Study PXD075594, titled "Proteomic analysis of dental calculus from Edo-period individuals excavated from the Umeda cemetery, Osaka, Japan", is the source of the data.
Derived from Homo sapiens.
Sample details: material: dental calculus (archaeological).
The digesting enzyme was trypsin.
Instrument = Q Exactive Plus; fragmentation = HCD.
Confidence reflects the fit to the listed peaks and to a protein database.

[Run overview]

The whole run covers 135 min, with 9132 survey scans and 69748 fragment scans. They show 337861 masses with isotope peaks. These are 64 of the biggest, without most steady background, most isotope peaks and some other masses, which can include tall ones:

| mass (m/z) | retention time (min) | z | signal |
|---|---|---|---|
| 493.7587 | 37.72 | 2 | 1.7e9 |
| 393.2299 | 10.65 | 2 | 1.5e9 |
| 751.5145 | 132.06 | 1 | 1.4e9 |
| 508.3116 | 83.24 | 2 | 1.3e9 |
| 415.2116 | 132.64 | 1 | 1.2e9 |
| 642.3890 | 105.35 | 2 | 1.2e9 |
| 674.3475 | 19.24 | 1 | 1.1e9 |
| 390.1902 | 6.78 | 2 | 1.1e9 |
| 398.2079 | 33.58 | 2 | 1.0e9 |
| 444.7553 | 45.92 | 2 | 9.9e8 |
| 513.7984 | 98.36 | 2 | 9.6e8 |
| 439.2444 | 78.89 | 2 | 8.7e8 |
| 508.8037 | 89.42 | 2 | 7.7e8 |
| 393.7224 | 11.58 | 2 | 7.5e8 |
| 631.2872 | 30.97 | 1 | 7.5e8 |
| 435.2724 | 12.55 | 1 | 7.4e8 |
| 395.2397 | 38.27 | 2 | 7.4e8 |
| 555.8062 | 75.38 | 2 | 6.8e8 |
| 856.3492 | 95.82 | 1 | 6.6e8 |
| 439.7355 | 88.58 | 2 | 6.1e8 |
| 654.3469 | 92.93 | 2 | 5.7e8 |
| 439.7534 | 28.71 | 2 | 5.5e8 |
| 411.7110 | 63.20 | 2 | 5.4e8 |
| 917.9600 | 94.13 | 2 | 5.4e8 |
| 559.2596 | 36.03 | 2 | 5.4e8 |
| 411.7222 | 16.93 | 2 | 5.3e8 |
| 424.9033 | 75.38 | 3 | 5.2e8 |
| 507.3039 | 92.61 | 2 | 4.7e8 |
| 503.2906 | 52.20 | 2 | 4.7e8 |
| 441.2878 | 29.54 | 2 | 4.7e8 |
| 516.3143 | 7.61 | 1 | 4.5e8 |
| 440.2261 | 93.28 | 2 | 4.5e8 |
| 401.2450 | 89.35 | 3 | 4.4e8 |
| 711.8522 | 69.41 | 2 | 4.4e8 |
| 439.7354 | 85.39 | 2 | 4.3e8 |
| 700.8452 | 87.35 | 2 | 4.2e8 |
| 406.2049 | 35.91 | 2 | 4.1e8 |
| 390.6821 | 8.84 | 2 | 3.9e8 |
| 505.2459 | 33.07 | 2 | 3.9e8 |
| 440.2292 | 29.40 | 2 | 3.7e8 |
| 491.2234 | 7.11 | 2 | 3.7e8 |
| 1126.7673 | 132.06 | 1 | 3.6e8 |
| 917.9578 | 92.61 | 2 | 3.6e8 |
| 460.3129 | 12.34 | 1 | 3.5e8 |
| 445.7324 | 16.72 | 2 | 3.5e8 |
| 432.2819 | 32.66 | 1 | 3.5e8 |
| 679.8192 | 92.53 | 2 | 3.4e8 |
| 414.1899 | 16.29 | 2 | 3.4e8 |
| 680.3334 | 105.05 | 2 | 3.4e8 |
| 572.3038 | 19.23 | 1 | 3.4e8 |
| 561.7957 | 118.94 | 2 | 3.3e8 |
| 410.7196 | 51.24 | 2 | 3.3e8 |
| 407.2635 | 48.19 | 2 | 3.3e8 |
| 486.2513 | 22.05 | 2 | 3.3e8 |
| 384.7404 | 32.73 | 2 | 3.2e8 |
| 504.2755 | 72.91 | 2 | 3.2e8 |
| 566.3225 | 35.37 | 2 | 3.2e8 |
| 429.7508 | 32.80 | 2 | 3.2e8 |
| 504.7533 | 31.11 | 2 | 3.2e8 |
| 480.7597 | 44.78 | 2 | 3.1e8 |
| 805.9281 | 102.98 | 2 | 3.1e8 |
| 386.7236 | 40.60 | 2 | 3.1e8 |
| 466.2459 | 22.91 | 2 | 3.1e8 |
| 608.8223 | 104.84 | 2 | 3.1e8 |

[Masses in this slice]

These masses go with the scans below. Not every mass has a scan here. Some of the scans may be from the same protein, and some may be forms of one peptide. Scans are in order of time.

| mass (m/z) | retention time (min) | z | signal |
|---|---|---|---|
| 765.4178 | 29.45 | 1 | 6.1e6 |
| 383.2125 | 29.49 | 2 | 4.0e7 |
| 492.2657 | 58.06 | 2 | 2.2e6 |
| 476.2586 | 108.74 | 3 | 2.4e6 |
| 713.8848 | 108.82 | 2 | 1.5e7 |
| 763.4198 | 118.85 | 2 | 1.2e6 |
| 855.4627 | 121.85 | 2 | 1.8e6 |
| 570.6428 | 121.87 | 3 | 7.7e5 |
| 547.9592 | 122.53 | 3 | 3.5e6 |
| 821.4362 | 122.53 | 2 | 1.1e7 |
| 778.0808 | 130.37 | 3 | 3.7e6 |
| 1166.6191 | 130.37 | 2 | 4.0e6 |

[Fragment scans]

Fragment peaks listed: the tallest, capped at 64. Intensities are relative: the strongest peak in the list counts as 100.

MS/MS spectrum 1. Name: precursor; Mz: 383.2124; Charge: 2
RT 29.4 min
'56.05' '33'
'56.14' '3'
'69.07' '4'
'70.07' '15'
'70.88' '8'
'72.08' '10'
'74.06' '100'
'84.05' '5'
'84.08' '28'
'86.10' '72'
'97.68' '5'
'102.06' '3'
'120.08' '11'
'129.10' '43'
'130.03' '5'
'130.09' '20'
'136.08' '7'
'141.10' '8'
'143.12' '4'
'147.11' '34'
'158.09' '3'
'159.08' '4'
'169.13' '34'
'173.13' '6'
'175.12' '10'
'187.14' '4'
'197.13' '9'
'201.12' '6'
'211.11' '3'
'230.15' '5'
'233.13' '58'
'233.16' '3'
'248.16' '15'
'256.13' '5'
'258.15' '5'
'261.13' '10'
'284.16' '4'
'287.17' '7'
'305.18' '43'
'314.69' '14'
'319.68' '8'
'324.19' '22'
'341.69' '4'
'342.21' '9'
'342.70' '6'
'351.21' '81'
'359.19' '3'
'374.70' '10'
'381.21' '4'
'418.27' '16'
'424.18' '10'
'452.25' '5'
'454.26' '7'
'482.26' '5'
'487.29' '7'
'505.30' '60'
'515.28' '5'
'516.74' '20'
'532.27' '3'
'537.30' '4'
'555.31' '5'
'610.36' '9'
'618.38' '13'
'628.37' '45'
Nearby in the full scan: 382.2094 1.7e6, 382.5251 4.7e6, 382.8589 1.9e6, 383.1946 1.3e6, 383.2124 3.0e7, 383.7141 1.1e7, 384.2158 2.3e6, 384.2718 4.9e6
Fragment matches: 147.11 [y1 +K] | 248.16 [y2 +T] | 305.18 [y3 +G] | 418.27 [y4 +L] | 505.30 [y5 +S] | 618.38 [y6 +L] | 261.13 [b2 +M(ox)L] | 129.10 [y1-H2O] | 130.09 [y1-NH3] | 230.15 [y2-H2O] | 287.17 [y3-H2O] | 201.12 [y4-NH3 2+] | 487.29 [y5-H2O] | 197.13 [b2-CH4SO] | 284.16 [b3-CH4SO] | 454.26 [b5-CH4SO] | 555.31 [b6-CH4SO] | 233.13 [a2] | 351.21 [precursor-CH4SO 2+] | 374.70 [precursor-NH3 2+] | 258.15 [int(SLG)] | 359.19 [int(SLGT)] | 74.06 [imm(T)] | 84.08 [imm(K-NH3)] | 86.10 [imm(L/I)]
Suggested sequence: M(ox)LSLGTK
Reliability: firm

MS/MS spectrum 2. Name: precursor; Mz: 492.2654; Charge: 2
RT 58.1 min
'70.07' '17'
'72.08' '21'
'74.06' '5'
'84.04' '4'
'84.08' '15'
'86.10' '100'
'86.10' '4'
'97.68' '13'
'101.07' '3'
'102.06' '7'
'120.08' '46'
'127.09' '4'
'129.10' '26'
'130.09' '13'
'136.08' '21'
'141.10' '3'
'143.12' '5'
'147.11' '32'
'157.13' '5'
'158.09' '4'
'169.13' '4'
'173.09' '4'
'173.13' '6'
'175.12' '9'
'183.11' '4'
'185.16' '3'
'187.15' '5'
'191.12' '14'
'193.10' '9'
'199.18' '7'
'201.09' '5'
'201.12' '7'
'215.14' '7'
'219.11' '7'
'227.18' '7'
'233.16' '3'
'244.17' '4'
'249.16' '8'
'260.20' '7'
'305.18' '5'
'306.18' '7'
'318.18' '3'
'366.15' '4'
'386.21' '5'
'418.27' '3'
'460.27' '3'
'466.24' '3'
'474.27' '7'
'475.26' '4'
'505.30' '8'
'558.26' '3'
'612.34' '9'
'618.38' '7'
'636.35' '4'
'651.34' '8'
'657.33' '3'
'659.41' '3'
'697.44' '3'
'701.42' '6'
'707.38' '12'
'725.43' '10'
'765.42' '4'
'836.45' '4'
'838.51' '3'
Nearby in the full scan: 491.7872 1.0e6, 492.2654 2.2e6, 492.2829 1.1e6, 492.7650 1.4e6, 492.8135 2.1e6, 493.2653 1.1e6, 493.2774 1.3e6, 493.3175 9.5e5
Against scan 1, this peptide measures about 218.11 Da heavier. Recurring here: scan 1's y1, y3, y4, y5 and y6.
Fragment matches: 147.11 [y1 +K] | 305.18 [y3 +GT] | 418.27 [y4 +L] | 505.30 [y5 +S] | 618.38 [y6 +L] | 765.42 [y7 +M(ox)] | 836.45 [y8 +A] | 219.11 [b2 +FA] | 366.15 [b3 +M(ox)] | 129.10 [y1-H2O] | 130.09 [y1-NH3] | 201.12 [y4-NH3 2+] | 701.42 [y7-CH4SO] | 191.12 [a2] | 460.27 [precursor-CH4SO 2+] | 74.06 [imm(T)] | 84.08 [imm(K-NH3)] | 86.10 [imm(L/I)] | 120.08 [imm(F)]
Suggested sequence: FAM(ox)LSLGTK
Reliability: firm

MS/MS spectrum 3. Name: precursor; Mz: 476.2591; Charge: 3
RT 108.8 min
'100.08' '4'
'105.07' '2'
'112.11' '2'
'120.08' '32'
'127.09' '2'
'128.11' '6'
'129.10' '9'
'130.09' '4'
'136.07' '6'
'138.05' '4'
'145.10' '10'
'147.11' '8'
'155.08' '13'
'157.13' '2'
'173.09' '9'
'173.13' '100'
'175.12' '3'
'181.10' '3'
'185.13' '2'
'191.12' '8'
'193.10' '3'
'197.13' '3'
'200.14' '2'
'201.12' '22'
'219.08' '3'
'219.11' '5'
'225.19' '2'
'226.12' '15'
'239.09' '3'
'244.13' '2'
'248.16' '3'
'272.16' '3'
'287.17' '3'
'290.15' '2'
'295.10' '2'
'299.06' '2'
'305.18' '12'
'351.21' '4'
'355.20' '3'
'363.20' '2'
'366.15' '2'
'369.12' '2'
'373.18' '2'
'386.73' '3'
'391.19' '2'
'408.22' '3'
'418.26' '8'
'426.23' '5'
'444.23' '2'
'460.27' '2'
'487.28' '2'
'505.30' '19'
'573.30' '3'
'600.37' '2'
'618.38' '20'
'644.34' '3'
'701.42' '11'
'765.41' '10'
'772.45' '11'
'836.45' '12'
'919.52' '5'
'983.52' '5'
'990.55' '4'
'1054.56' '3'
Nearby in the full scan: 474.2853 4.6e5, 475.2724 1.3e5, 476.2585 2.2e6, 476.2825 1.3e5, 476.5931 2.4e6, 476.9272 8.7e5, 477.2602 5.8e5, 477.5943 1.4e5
Relative to scan 2, this peptide measures about 443.24 Da heavier. The peaks in common include scan 2's y1, y3, y4, y5, y6, y7 and y8.
Fragment matches: 147.11 [y1 +K] | 248.16 [y2 +T] | 305.18 [y3 +G] | 418.26 [y4 +L] | 505.30 [y5 +S] | 618.38 [y6 +L] | 765.41 [y7 +M(ox)] | 836.45 [y8 +A] | 983.52 [y9 +F] | 1054.56 [y10 +A] | 201.12 [b2 +SI] | 272.16 [b3 +A] | 129.10 [y1-H2O] | 130.09 [y1-NH3] | 287.17 [y3-H2O] | 487.28 [y5-H2O] | 600.37 [y6-H2O] | 701.42 [y7-CH4SO] | 772.45 [y8-CH4SO] | 919.52 [y9-CH4SO] | 355.20 [b4-H2O] | 426.23 [b5-H2O] | 573.30 [b6-H2O] | 644.34 [b7-H2O] | 173.13 [a2] | 145.10 [int(AT-CO)] | 155.08 [int(AT-H2O)] | 157.13 [int(IA-CO)] | 173.09 [int(AT)] | 185.13 [int(IA)] | 191.12 [int(AF-CO)] | 219.08 [int(AM(ox))] | 219.11 [int(AF)] | 226.12 [int(ATA-H2O)] | 244.13 [int(ATA)] | 290.15 [int(AFA)] | 366.15 [int(FAM(ox))] | 391.19 [int(ATAF)] | 120.08 [imm(F)]
Suggested sequence: SIATAFAM(ox)LSLGTK
Reliability: firm

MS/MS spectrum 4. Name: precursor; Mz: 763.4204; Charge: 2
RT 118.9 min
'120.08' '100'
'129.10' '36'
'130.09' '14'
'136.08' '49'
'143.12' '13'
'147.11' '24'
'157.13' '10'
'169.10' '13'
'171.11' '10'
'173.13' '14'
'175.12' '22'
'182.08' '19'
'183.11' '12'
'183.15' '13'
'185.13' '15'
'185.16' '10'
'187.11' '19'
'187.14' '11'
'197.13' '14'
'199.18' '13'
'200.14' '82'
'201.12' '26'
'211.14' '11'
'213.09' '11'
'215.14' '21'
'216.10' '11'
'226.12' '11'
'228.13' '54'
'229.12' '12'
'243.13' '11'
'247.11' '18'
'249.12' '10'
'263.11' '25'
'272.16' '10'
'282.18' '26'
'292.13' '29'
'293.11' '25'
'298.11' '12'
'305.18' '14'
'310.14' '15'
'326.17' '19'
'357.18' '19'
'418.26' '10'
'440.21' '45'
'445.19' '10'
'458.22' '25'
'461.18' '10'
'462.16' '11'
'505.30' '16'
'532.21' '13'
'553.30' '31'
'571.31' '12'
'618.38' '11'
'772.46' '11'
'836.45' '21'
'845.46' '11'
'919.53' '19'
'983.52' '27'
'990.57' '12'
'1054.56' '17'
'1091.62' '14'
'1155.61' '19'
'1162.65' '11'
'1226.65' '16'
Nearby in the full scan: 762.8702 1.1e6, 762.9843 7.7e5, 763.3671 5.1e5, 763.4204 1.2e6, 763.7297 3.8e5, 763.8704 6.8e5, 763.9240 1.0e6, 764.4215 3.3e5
Against scan 3, this peptide measures about 99.07 Da heavier. Recurring here: scan 3's y1, y3, y4, y5, y6, y8, y9 and y10.
Fragment matches: 147.11 [y1 +K] | 305.18 [y3 +GT] | 418.26 [y4 +L] | 505.30 [y5 +S] | 618.38 [y6 +L] | 836.45 [y8 +AM(ox)] | 983.52 [y9 +F] | 1054.56 [y10 +A] | 1155.61 [y11 +T] | 1226.65 [y12 +A] | 187.11 [b2 +VS] | 129.10 [y1-H2O] | 130.09 [y1-NH3] | 772.46 [y8-CH4SO] | 919.53 [y9-CH4SO] | 990.57 [y10-CH4SO] | 1091.62 [y11-CH4SO] | 1162.65 [y12-CH4SO] | 169.10 [b2-H2O] | 282.18 [b3-H2O] | 272.16 [int(SIA)] | 120.08 [imm(F)]
Suggested sequence: VSIATAFAM(ox)LSLGTK
Reliability: firm

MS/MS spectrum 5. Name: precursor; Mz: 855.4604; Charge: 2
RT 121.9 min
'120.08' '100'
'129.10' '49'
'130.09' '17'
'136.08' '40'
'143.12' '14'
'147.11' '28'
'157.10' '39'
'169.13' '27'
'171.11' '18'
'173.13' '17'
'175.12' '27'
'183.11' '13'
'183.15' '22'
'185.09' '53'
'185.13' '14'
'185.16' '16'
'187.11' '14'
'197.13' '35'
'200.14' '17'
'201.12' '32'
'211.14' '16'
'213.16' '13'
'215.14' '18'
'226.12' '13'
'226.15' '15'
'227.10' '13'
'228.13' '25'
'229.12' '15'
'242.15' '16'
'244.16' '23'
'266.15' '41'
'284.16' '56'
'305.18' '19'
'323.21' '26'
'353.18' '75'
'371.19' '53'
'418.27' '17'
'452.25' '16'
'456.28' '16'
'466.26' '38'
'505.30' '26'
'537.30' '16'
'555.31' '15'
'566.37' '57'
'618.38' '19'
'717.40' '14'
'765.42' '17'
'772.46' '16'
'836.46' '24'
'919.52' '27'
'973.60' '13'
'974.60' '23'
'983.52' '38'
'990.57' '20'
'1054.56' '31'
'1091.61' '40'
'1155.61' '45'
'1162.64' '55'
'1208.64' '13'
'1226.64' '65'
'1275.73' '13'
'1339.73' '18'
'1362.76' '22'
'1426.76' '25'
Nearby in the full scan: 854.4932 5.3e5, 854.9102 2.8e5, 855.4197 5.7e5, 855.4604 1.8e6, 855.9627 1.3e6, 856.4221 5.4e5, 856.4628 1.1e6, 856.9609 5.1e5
Relative to scan 4, this peptide measures about 184.08 Da heavier. Shared peaks include that scan's y4, y5, y6, y8, y9, y10, y11 and y12. Shifted by that mass: scan 4's b2 to 371.19 (b4 here).
Fragment matches: 147.11 [y1 +K] | 305.18 [y3 +GT] | 418.27 [y4 +L] | 505.30 [y5 +S] | 618.38 [y6 +L] | 765.42 [y7 +M(ox)] | 836.46 [y8 +A] | 983.52 [y9 +F] | 1054.56 [y10 +A] | 1155.61 [y11 +T] | 1226.64 [y12 +A] | 1339.73 [y13 +I] | 1426.76 [y14 +S] | 185.09 [b2 +SP] | 284.16 [b3 +V] | 371.19 [b4 +S] | 555.31 [b6 +IA] | 129.10 [y1-H2O] | 130.09 [y1-NH3] | 919.52 [y9-CH4SO] | 1091.61 [y11-CH4SO] | 1162.64 [y12-CH4SO] | 1208.64 [y12-H2O] | 1275.73 [y13-CH4SO] | 1362.76 [y14-CH4SO] | 266.15 [b3-H2O] | 353.18 [b4-H2O] | 466.26 [b5-H2O] | 537.30 [b6-H2O] | 157.10 [a2] | 143.12 [int(LG-CO)] | 169.13 [int(PV-CO)] | 171.11 [int(LG)] | 173.13 [int(SI-CO)] | 183.11 [int(SI-H2O)] | 185.13 [int(IA)] | 187.11 [int(VS)] | 197.13 [int(PV)] | 201.12 [int(SI)] | 120.08 [imm(F)]
Suggested sequence: SPVSIATAFAM(ox)LSLGTK
Reliability: firm

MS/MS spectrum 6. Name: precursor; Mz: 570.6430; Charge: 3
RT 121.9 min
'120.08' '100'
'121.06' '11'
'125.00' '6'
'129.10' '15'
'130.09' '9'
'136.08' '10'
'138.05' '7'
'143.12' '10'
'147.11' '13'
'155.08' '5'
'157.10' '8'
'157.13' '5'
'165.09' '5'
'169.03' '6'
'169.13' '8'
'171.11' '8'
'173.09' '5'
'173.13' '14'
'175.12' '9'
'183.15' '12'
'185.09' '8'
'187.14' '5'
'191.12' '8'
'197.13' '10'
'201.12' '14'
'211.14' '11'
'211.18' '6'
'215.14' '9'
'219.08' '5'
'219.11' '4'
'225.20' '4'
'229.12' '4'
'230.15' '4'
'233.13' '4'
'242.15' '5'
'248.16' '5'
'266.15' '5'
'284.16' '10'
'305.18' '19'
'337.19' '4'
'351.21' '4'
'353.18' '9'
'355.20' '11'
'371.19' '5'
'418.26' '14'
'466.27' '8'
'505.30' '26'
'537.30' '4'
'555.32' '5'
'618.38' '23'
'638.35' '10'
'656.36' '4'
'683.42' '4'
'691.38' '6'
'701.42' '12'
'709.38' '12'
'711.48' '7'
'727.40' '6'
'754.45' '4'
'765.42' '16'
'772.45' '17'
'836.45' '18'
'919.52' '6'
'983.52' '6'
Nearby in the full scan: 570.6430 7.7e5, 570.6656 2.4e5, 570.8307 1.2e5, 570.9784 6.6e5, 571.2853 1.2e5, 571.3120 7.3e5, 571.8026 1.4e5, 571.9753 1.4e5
The same neutral mass as scan 5, in a different charge state and at about the same time. Shared peaks include that scan's y1, y3, y4, y5, y6, y7, y8 and y9.
Fragment matches: 147.11 [y1 +K] | 248.16 [y2 +T] | 305.18 [y3 +G] | 418.26 [y4 +L] | 505.30 [y5 +S] | 618.38 [y6 +L] | 765.42 [y7 +M(ox)] | 836.45 [y8 +A] | 983.52 [y9 +F] | 185.09 [b2 +SP] | 284.16 [b3 +V] | 371.19 [b4 +S] | 555.32 [b6 +IA] | 656.36 [b7 +T] | 727.40 [b8 +A] | 129.10 [y1-H2O] | 130.09 [y1-NH3] | 230.15 [y2-H2O] | 201.12 [y4-NH3 2+] | 701.42 [y7-CH4SO] | 772.45 [y8-CH4SO] | 919.52 [y9-CH4SO] | 266.15 [b3-H2O] | 353.18 [b4-H2O] | 466.27 [b5-H2O] | 537.30 [b6-H2O] | 638.35 [b7-H2O] | 709.38 [b8-H2O] | 157.10 [a2] | 143.12 [int(LG-CO)] | 155.08 [int(AT-H2O)] | 169.13 [int(PV-CO)] | 171.11 [int(LG)] | 173.09 [int(AT)] | 191.12 [int(AF-CO)] | 197.13 [int(PV)] | 219.08 [int(AM(ox))] | 219.11 [int(AF)] | 120.08 [imm(F)]
Suggested sequence: SPVSIATAFAM(ox)LSLGTK
Reliability: firm

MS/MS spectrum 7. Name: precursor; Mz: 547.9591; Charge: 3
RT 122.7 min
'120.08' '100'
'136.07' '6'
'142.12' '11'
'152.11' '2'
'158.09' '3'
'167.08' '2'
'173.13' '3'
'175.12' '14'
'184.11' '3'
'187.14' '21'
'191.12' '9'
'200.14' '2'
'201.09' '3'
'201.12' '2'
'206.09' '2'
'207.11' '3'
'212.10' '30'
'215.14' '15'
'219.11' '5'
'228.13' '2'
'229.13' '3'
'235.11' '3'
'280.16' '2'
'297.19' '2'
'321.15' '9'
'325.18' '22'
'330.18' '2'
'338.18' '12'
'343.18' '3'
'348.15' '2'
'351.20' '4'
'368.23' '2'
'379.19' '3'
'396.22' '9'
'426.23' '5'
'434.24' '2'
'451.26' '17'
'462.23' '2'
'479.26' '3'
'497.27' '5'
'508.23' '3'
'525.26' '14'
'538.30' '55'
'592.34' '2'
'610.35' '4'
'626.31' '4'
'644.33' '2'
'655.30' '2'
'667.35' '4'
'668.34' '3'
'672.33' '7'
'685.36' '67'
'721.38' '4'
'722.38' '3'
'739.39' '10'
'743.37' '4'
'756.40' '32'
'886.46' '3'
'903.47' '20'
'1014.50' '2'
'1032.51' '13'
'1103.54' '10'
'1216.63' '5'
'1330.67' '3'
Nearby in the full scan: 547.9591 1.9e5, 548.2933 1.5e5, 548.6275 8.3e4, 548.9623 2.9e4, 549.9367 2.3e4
Fragment matches: 175.12 [y1 +R] | 338.18 [y2 +Y] | 451.26 [y3 +L] | 538.30 [y4 +S] | 685.36 [y5 +F] | 343.18 [y5 2+] | 756.40 [y6 +A] | 903.47 [y7 +F] | 1032.51 [y8 +E] | 1103.54 [y9 +A] | 1216.63 [y10 +L] | 1330.67 [y11 +N] | 215.14 [b2 +IT] | 426.23 [b4 +PN] | 610.35 [b6 +LA] | 739.39 [b7 +E] | 886.46 [b8 +F] | 158.09 [y1-NH3] | 321.15 [y2-NH3] | 434.24 [y3-NH3] | 667.35 [y5-H2O] | 668.34 [y5-NH3] | 1014.50 [y8-H2O] | 592.34 [b6-H2O] | 721.38 [b7-H2O] | 187.14 [a2] | 173.13 [int(SL-CO)] | 184.11 [int(PN-CO)] | 191.12 [int(FA-CO)] | 200.14 [int(NL-CO)] | 201.09 [int(AE)] | 201.12 [int(SL)] | 207.11 [int(FS-CO)] | 212.10 [int(PN)] | 219.11 [int(FA)] | 228.13 [int(NL)] | 235.11 [int(FS)] | 325.18 [int(PNL)] | 348.15 [int(AEF)] | 396.22 [int(PNLA)] | 525.26 [int(PNLAE)] | 672.33 [int(PNLAEF)] | 120.08 [imm(F)] | 136.07 [imm(Y)]
Suggested sequence: ITPNLAEFAFSLYR
Reliability: firm

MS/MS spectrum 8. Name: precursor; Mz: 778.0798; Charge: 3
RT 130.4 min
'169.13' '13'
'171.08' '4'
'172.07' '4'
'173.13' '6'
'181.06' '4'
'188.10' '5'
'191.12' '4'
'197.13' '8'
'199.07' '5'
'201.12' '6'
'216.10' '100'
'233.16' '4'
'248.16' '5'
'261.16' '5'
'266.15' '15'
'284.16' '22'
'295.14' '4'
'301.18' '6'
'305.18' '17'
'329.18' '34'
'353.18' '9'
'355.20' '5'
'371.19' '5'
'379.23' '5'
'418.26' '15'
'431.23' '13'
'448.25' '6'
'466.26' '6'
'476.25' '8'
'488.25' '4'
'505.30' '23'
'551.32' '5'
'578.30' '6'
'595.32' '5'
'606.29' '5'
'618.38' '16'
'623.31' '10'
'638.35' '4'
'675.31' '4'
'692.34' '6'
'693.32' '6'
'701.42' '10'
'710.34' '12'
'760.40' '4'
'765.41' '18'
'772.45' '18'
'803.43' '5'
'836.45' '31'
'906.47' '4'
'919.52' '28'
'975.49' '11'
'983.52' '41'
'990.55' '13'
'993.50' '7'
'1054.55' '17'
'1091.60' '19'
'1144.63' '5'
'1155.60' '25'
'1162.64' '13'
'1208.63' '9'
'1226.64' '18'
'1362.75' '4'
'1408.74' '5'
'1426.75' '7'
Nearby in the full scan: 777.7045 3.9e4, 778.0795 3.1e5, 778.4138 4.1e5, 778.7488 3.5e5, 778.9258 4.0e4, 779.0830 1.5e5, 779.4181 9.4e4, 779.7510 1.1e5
Relative to scan 6, the neutral mass is about 622.31 Da heavier. Shared peaks include scan 6's y2, y3, y4, y5, y6, y7, y8 and y9. Moved by the same mass: scan 6's b3 to 906.47 (b8 here), b4 to 993.50 (b9 here).
Fragment matches: 248.16 [y2 +TK] | 305.18 [y3 +G] | 418.26 [y4 +L] | 505.30 [y5 +S] | 618.38 [y6 +L] | 765.41 [y7 +M(ox)] | 836.45 [y8 +A] | 983.52 [y9 +F] | 1054.55 [y10 +A] | 1155.60 [y11 +T] | 1226.64 [y12 +A] | 1426.75 [y14 +SI] | 216.10 [b2 +TN] | 329.18 [b3 +I] | 476.25 [b4 +F] | 623.31 [b5 +F] | 710.34 [b6 +S] | 906.47 [b8 +PV] | 993.50 [b9 +S] | 201.12 [y4-NH3 2+] | 701.42 [y7-CH4SO] | 772.45 [y8-CH4SO] | 919.52 [y9-CH4SO] | 990.55 [y10-CH4SO] | 1091.60 [y11-CH4SO] | 1162.64 [y12-CH4SO] | 1208.63 [y12-H2O] | 1362.75 [y14-CH4SO] | 1408.74 [y14-H2O] | 199.07 [b2-NH3] | 606.29 [b5-NH3] | 692.34 [b6-H2O] | 693.32 [b6-NH3] | 975.49 [b9-H2O] | 188.10 [a2] | 301.18 [a3] | 448.25 [a4] | 595.32 [a5] | 169.13 [int(PV-CO)] | 197.13 [int(PV)] | 233.16 [int(IF-CO)] | 261.16 [int(IF)] | 266.15 [int(SPV-H2O)] | 284.16 [int(SPV)] | 295.14 [int(FF)] | 371.19 [int(SPVS)] | 431.23 [int(FSPV)]
Suggested sequence: TNIFFSPVSIATAFAM(ox)LSLGTK
Reliability: firm

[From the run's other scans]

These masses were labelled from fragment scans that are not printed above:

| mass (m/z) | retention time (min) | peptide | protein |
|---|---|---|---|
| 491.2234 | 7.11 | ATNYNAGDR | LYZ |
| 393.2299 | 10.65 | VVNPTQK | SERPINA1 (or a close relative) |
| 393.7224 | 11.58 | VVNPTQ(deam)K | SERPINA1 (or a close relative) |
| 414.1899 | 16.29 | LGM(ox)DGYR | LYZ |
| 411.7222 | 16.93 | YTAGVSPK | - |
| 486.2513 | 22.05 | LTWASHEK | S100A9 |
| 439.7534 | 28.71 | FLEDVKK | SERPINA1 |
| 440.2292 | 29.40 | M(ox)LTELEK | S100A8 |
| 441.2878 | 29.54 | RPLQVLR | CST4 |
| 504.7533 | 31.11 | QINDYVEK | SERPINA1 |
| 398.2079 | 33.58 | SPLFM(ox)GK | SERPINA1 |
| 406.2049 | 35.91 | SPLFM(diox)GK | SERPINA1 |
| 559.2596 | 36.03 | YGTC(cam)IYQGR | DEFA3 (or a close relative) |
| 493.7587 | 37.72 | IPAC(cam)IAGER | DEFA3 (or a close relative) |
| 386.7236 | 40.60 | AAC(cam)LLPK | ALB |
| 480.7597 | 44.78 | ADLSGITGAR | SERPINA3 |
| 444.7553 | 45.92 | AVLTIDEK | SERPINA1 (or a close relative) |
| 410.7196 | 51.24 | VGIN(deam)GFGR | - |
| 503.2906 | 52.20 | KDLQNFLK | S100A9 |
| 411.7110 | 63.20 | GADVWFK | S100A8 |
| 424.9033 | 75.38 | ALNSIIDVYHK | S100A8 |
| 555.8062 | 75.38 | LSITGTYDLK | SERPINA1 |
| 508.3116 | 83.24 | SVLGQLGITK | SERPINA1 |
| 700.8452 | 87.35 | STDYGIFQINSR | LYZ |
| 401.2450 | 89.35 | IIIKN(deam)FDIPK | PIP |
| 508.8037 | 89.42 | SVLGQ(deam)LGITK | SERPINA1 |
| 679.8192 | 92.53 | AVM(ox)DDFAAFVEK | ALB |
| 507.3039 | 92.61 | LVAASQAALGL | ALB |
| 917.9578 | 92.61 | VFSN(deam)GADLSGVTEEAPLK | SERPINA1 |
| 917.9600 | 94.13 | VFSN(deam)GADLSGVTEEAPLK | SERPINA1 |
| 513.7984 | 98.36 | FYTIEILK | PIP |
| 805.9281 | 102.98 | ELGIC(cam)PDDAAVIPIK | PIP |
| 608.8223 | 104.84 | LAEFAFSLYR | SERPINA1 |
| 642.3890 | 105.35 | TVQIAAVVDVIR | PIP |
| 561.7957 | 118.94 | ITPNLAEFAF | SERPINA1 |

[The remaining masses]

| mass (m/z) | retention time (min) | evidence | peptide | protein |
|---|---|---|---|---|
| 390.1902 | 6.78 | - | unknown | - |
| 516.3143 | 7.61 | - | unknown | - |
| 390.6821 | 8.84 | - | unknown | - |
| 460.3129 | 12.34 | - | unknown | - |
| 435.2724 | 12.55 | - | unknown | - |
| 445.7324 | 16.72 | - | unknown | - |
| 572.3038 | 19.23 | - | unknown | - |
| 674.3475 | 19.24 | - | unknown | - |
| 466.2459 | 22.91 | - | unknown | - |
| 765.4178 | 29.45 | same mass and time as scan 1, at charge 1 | M(ox)LSLGTK | SERPINA1 (or a close relative) |
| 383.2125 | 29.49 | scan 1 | M(ox)LSLGTK | SERPINA1 (or a close relative) |
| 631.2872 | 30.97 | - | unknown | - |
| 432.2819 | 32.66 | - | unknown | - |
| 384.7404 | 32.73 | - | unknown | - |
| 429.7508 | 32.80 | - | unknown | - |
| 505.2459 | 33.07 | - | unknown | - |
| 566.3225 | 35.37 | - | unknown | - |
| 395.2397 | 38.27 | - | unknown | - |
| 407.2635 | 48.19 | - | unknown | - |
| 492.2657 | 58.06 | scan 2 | FAM(ox)LSLGTK | SERPINA1 (or a close relative) |
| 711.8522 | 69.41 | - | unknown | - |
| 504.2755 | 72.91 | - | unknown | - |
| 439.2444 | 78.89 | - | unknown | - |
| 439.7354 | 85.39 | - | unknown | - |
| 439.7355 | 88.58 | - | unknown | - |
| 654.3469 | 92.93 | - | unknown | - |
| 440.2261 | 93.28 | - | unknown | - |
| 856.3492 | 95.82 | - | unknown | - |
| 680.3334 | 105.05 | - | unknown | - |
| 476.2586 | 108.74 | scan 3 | SIATAFAM(ox)LSLGTK | SERPINA1 |
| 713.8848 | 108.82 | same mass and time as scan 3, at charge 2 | SIATAFAM(ox)LSLGTK | SERPINA1 |
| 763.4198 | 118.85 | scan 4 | VSIATAFAM(ox)LSLGTK | SERPINA1 |
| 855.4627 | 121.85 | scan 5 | SPVSIATAFAM(ox)LSLGTK | SERPINA1 |
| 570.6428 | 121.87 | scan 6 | SPVSIATAFAM(ox)LSLGTK | SERPINA1 |
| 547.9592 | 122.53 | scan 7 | ITPNLAEFAFSLYR | SERPINA1 |
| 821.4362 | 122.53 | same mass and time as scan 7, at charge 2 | ITPNLAEFAFSLYR | SERPINA1 |
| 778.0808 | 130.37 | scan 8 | TNIFFSPVSIATAFAM(ox)LSLGTK | SERPINA1 |
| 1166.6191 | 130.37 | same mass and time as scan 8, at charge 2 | TNIFFSPVSIATAFAM(ox)LSLGTK | SERPINA1 |
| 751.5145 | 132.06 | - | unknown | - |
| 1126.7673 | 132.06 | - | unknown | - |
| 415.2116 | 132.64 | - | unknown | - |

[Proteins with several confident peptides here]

- Scans 1, 2, 3, 4, 5, 6, 7 and 8: 7 peptides of Alpha-1-antitrypsin (SERPINA1, P01009). These scans cover residues 50-63 and 72-93 of its 418 residues. 2 of the peptides could also come from a close relative.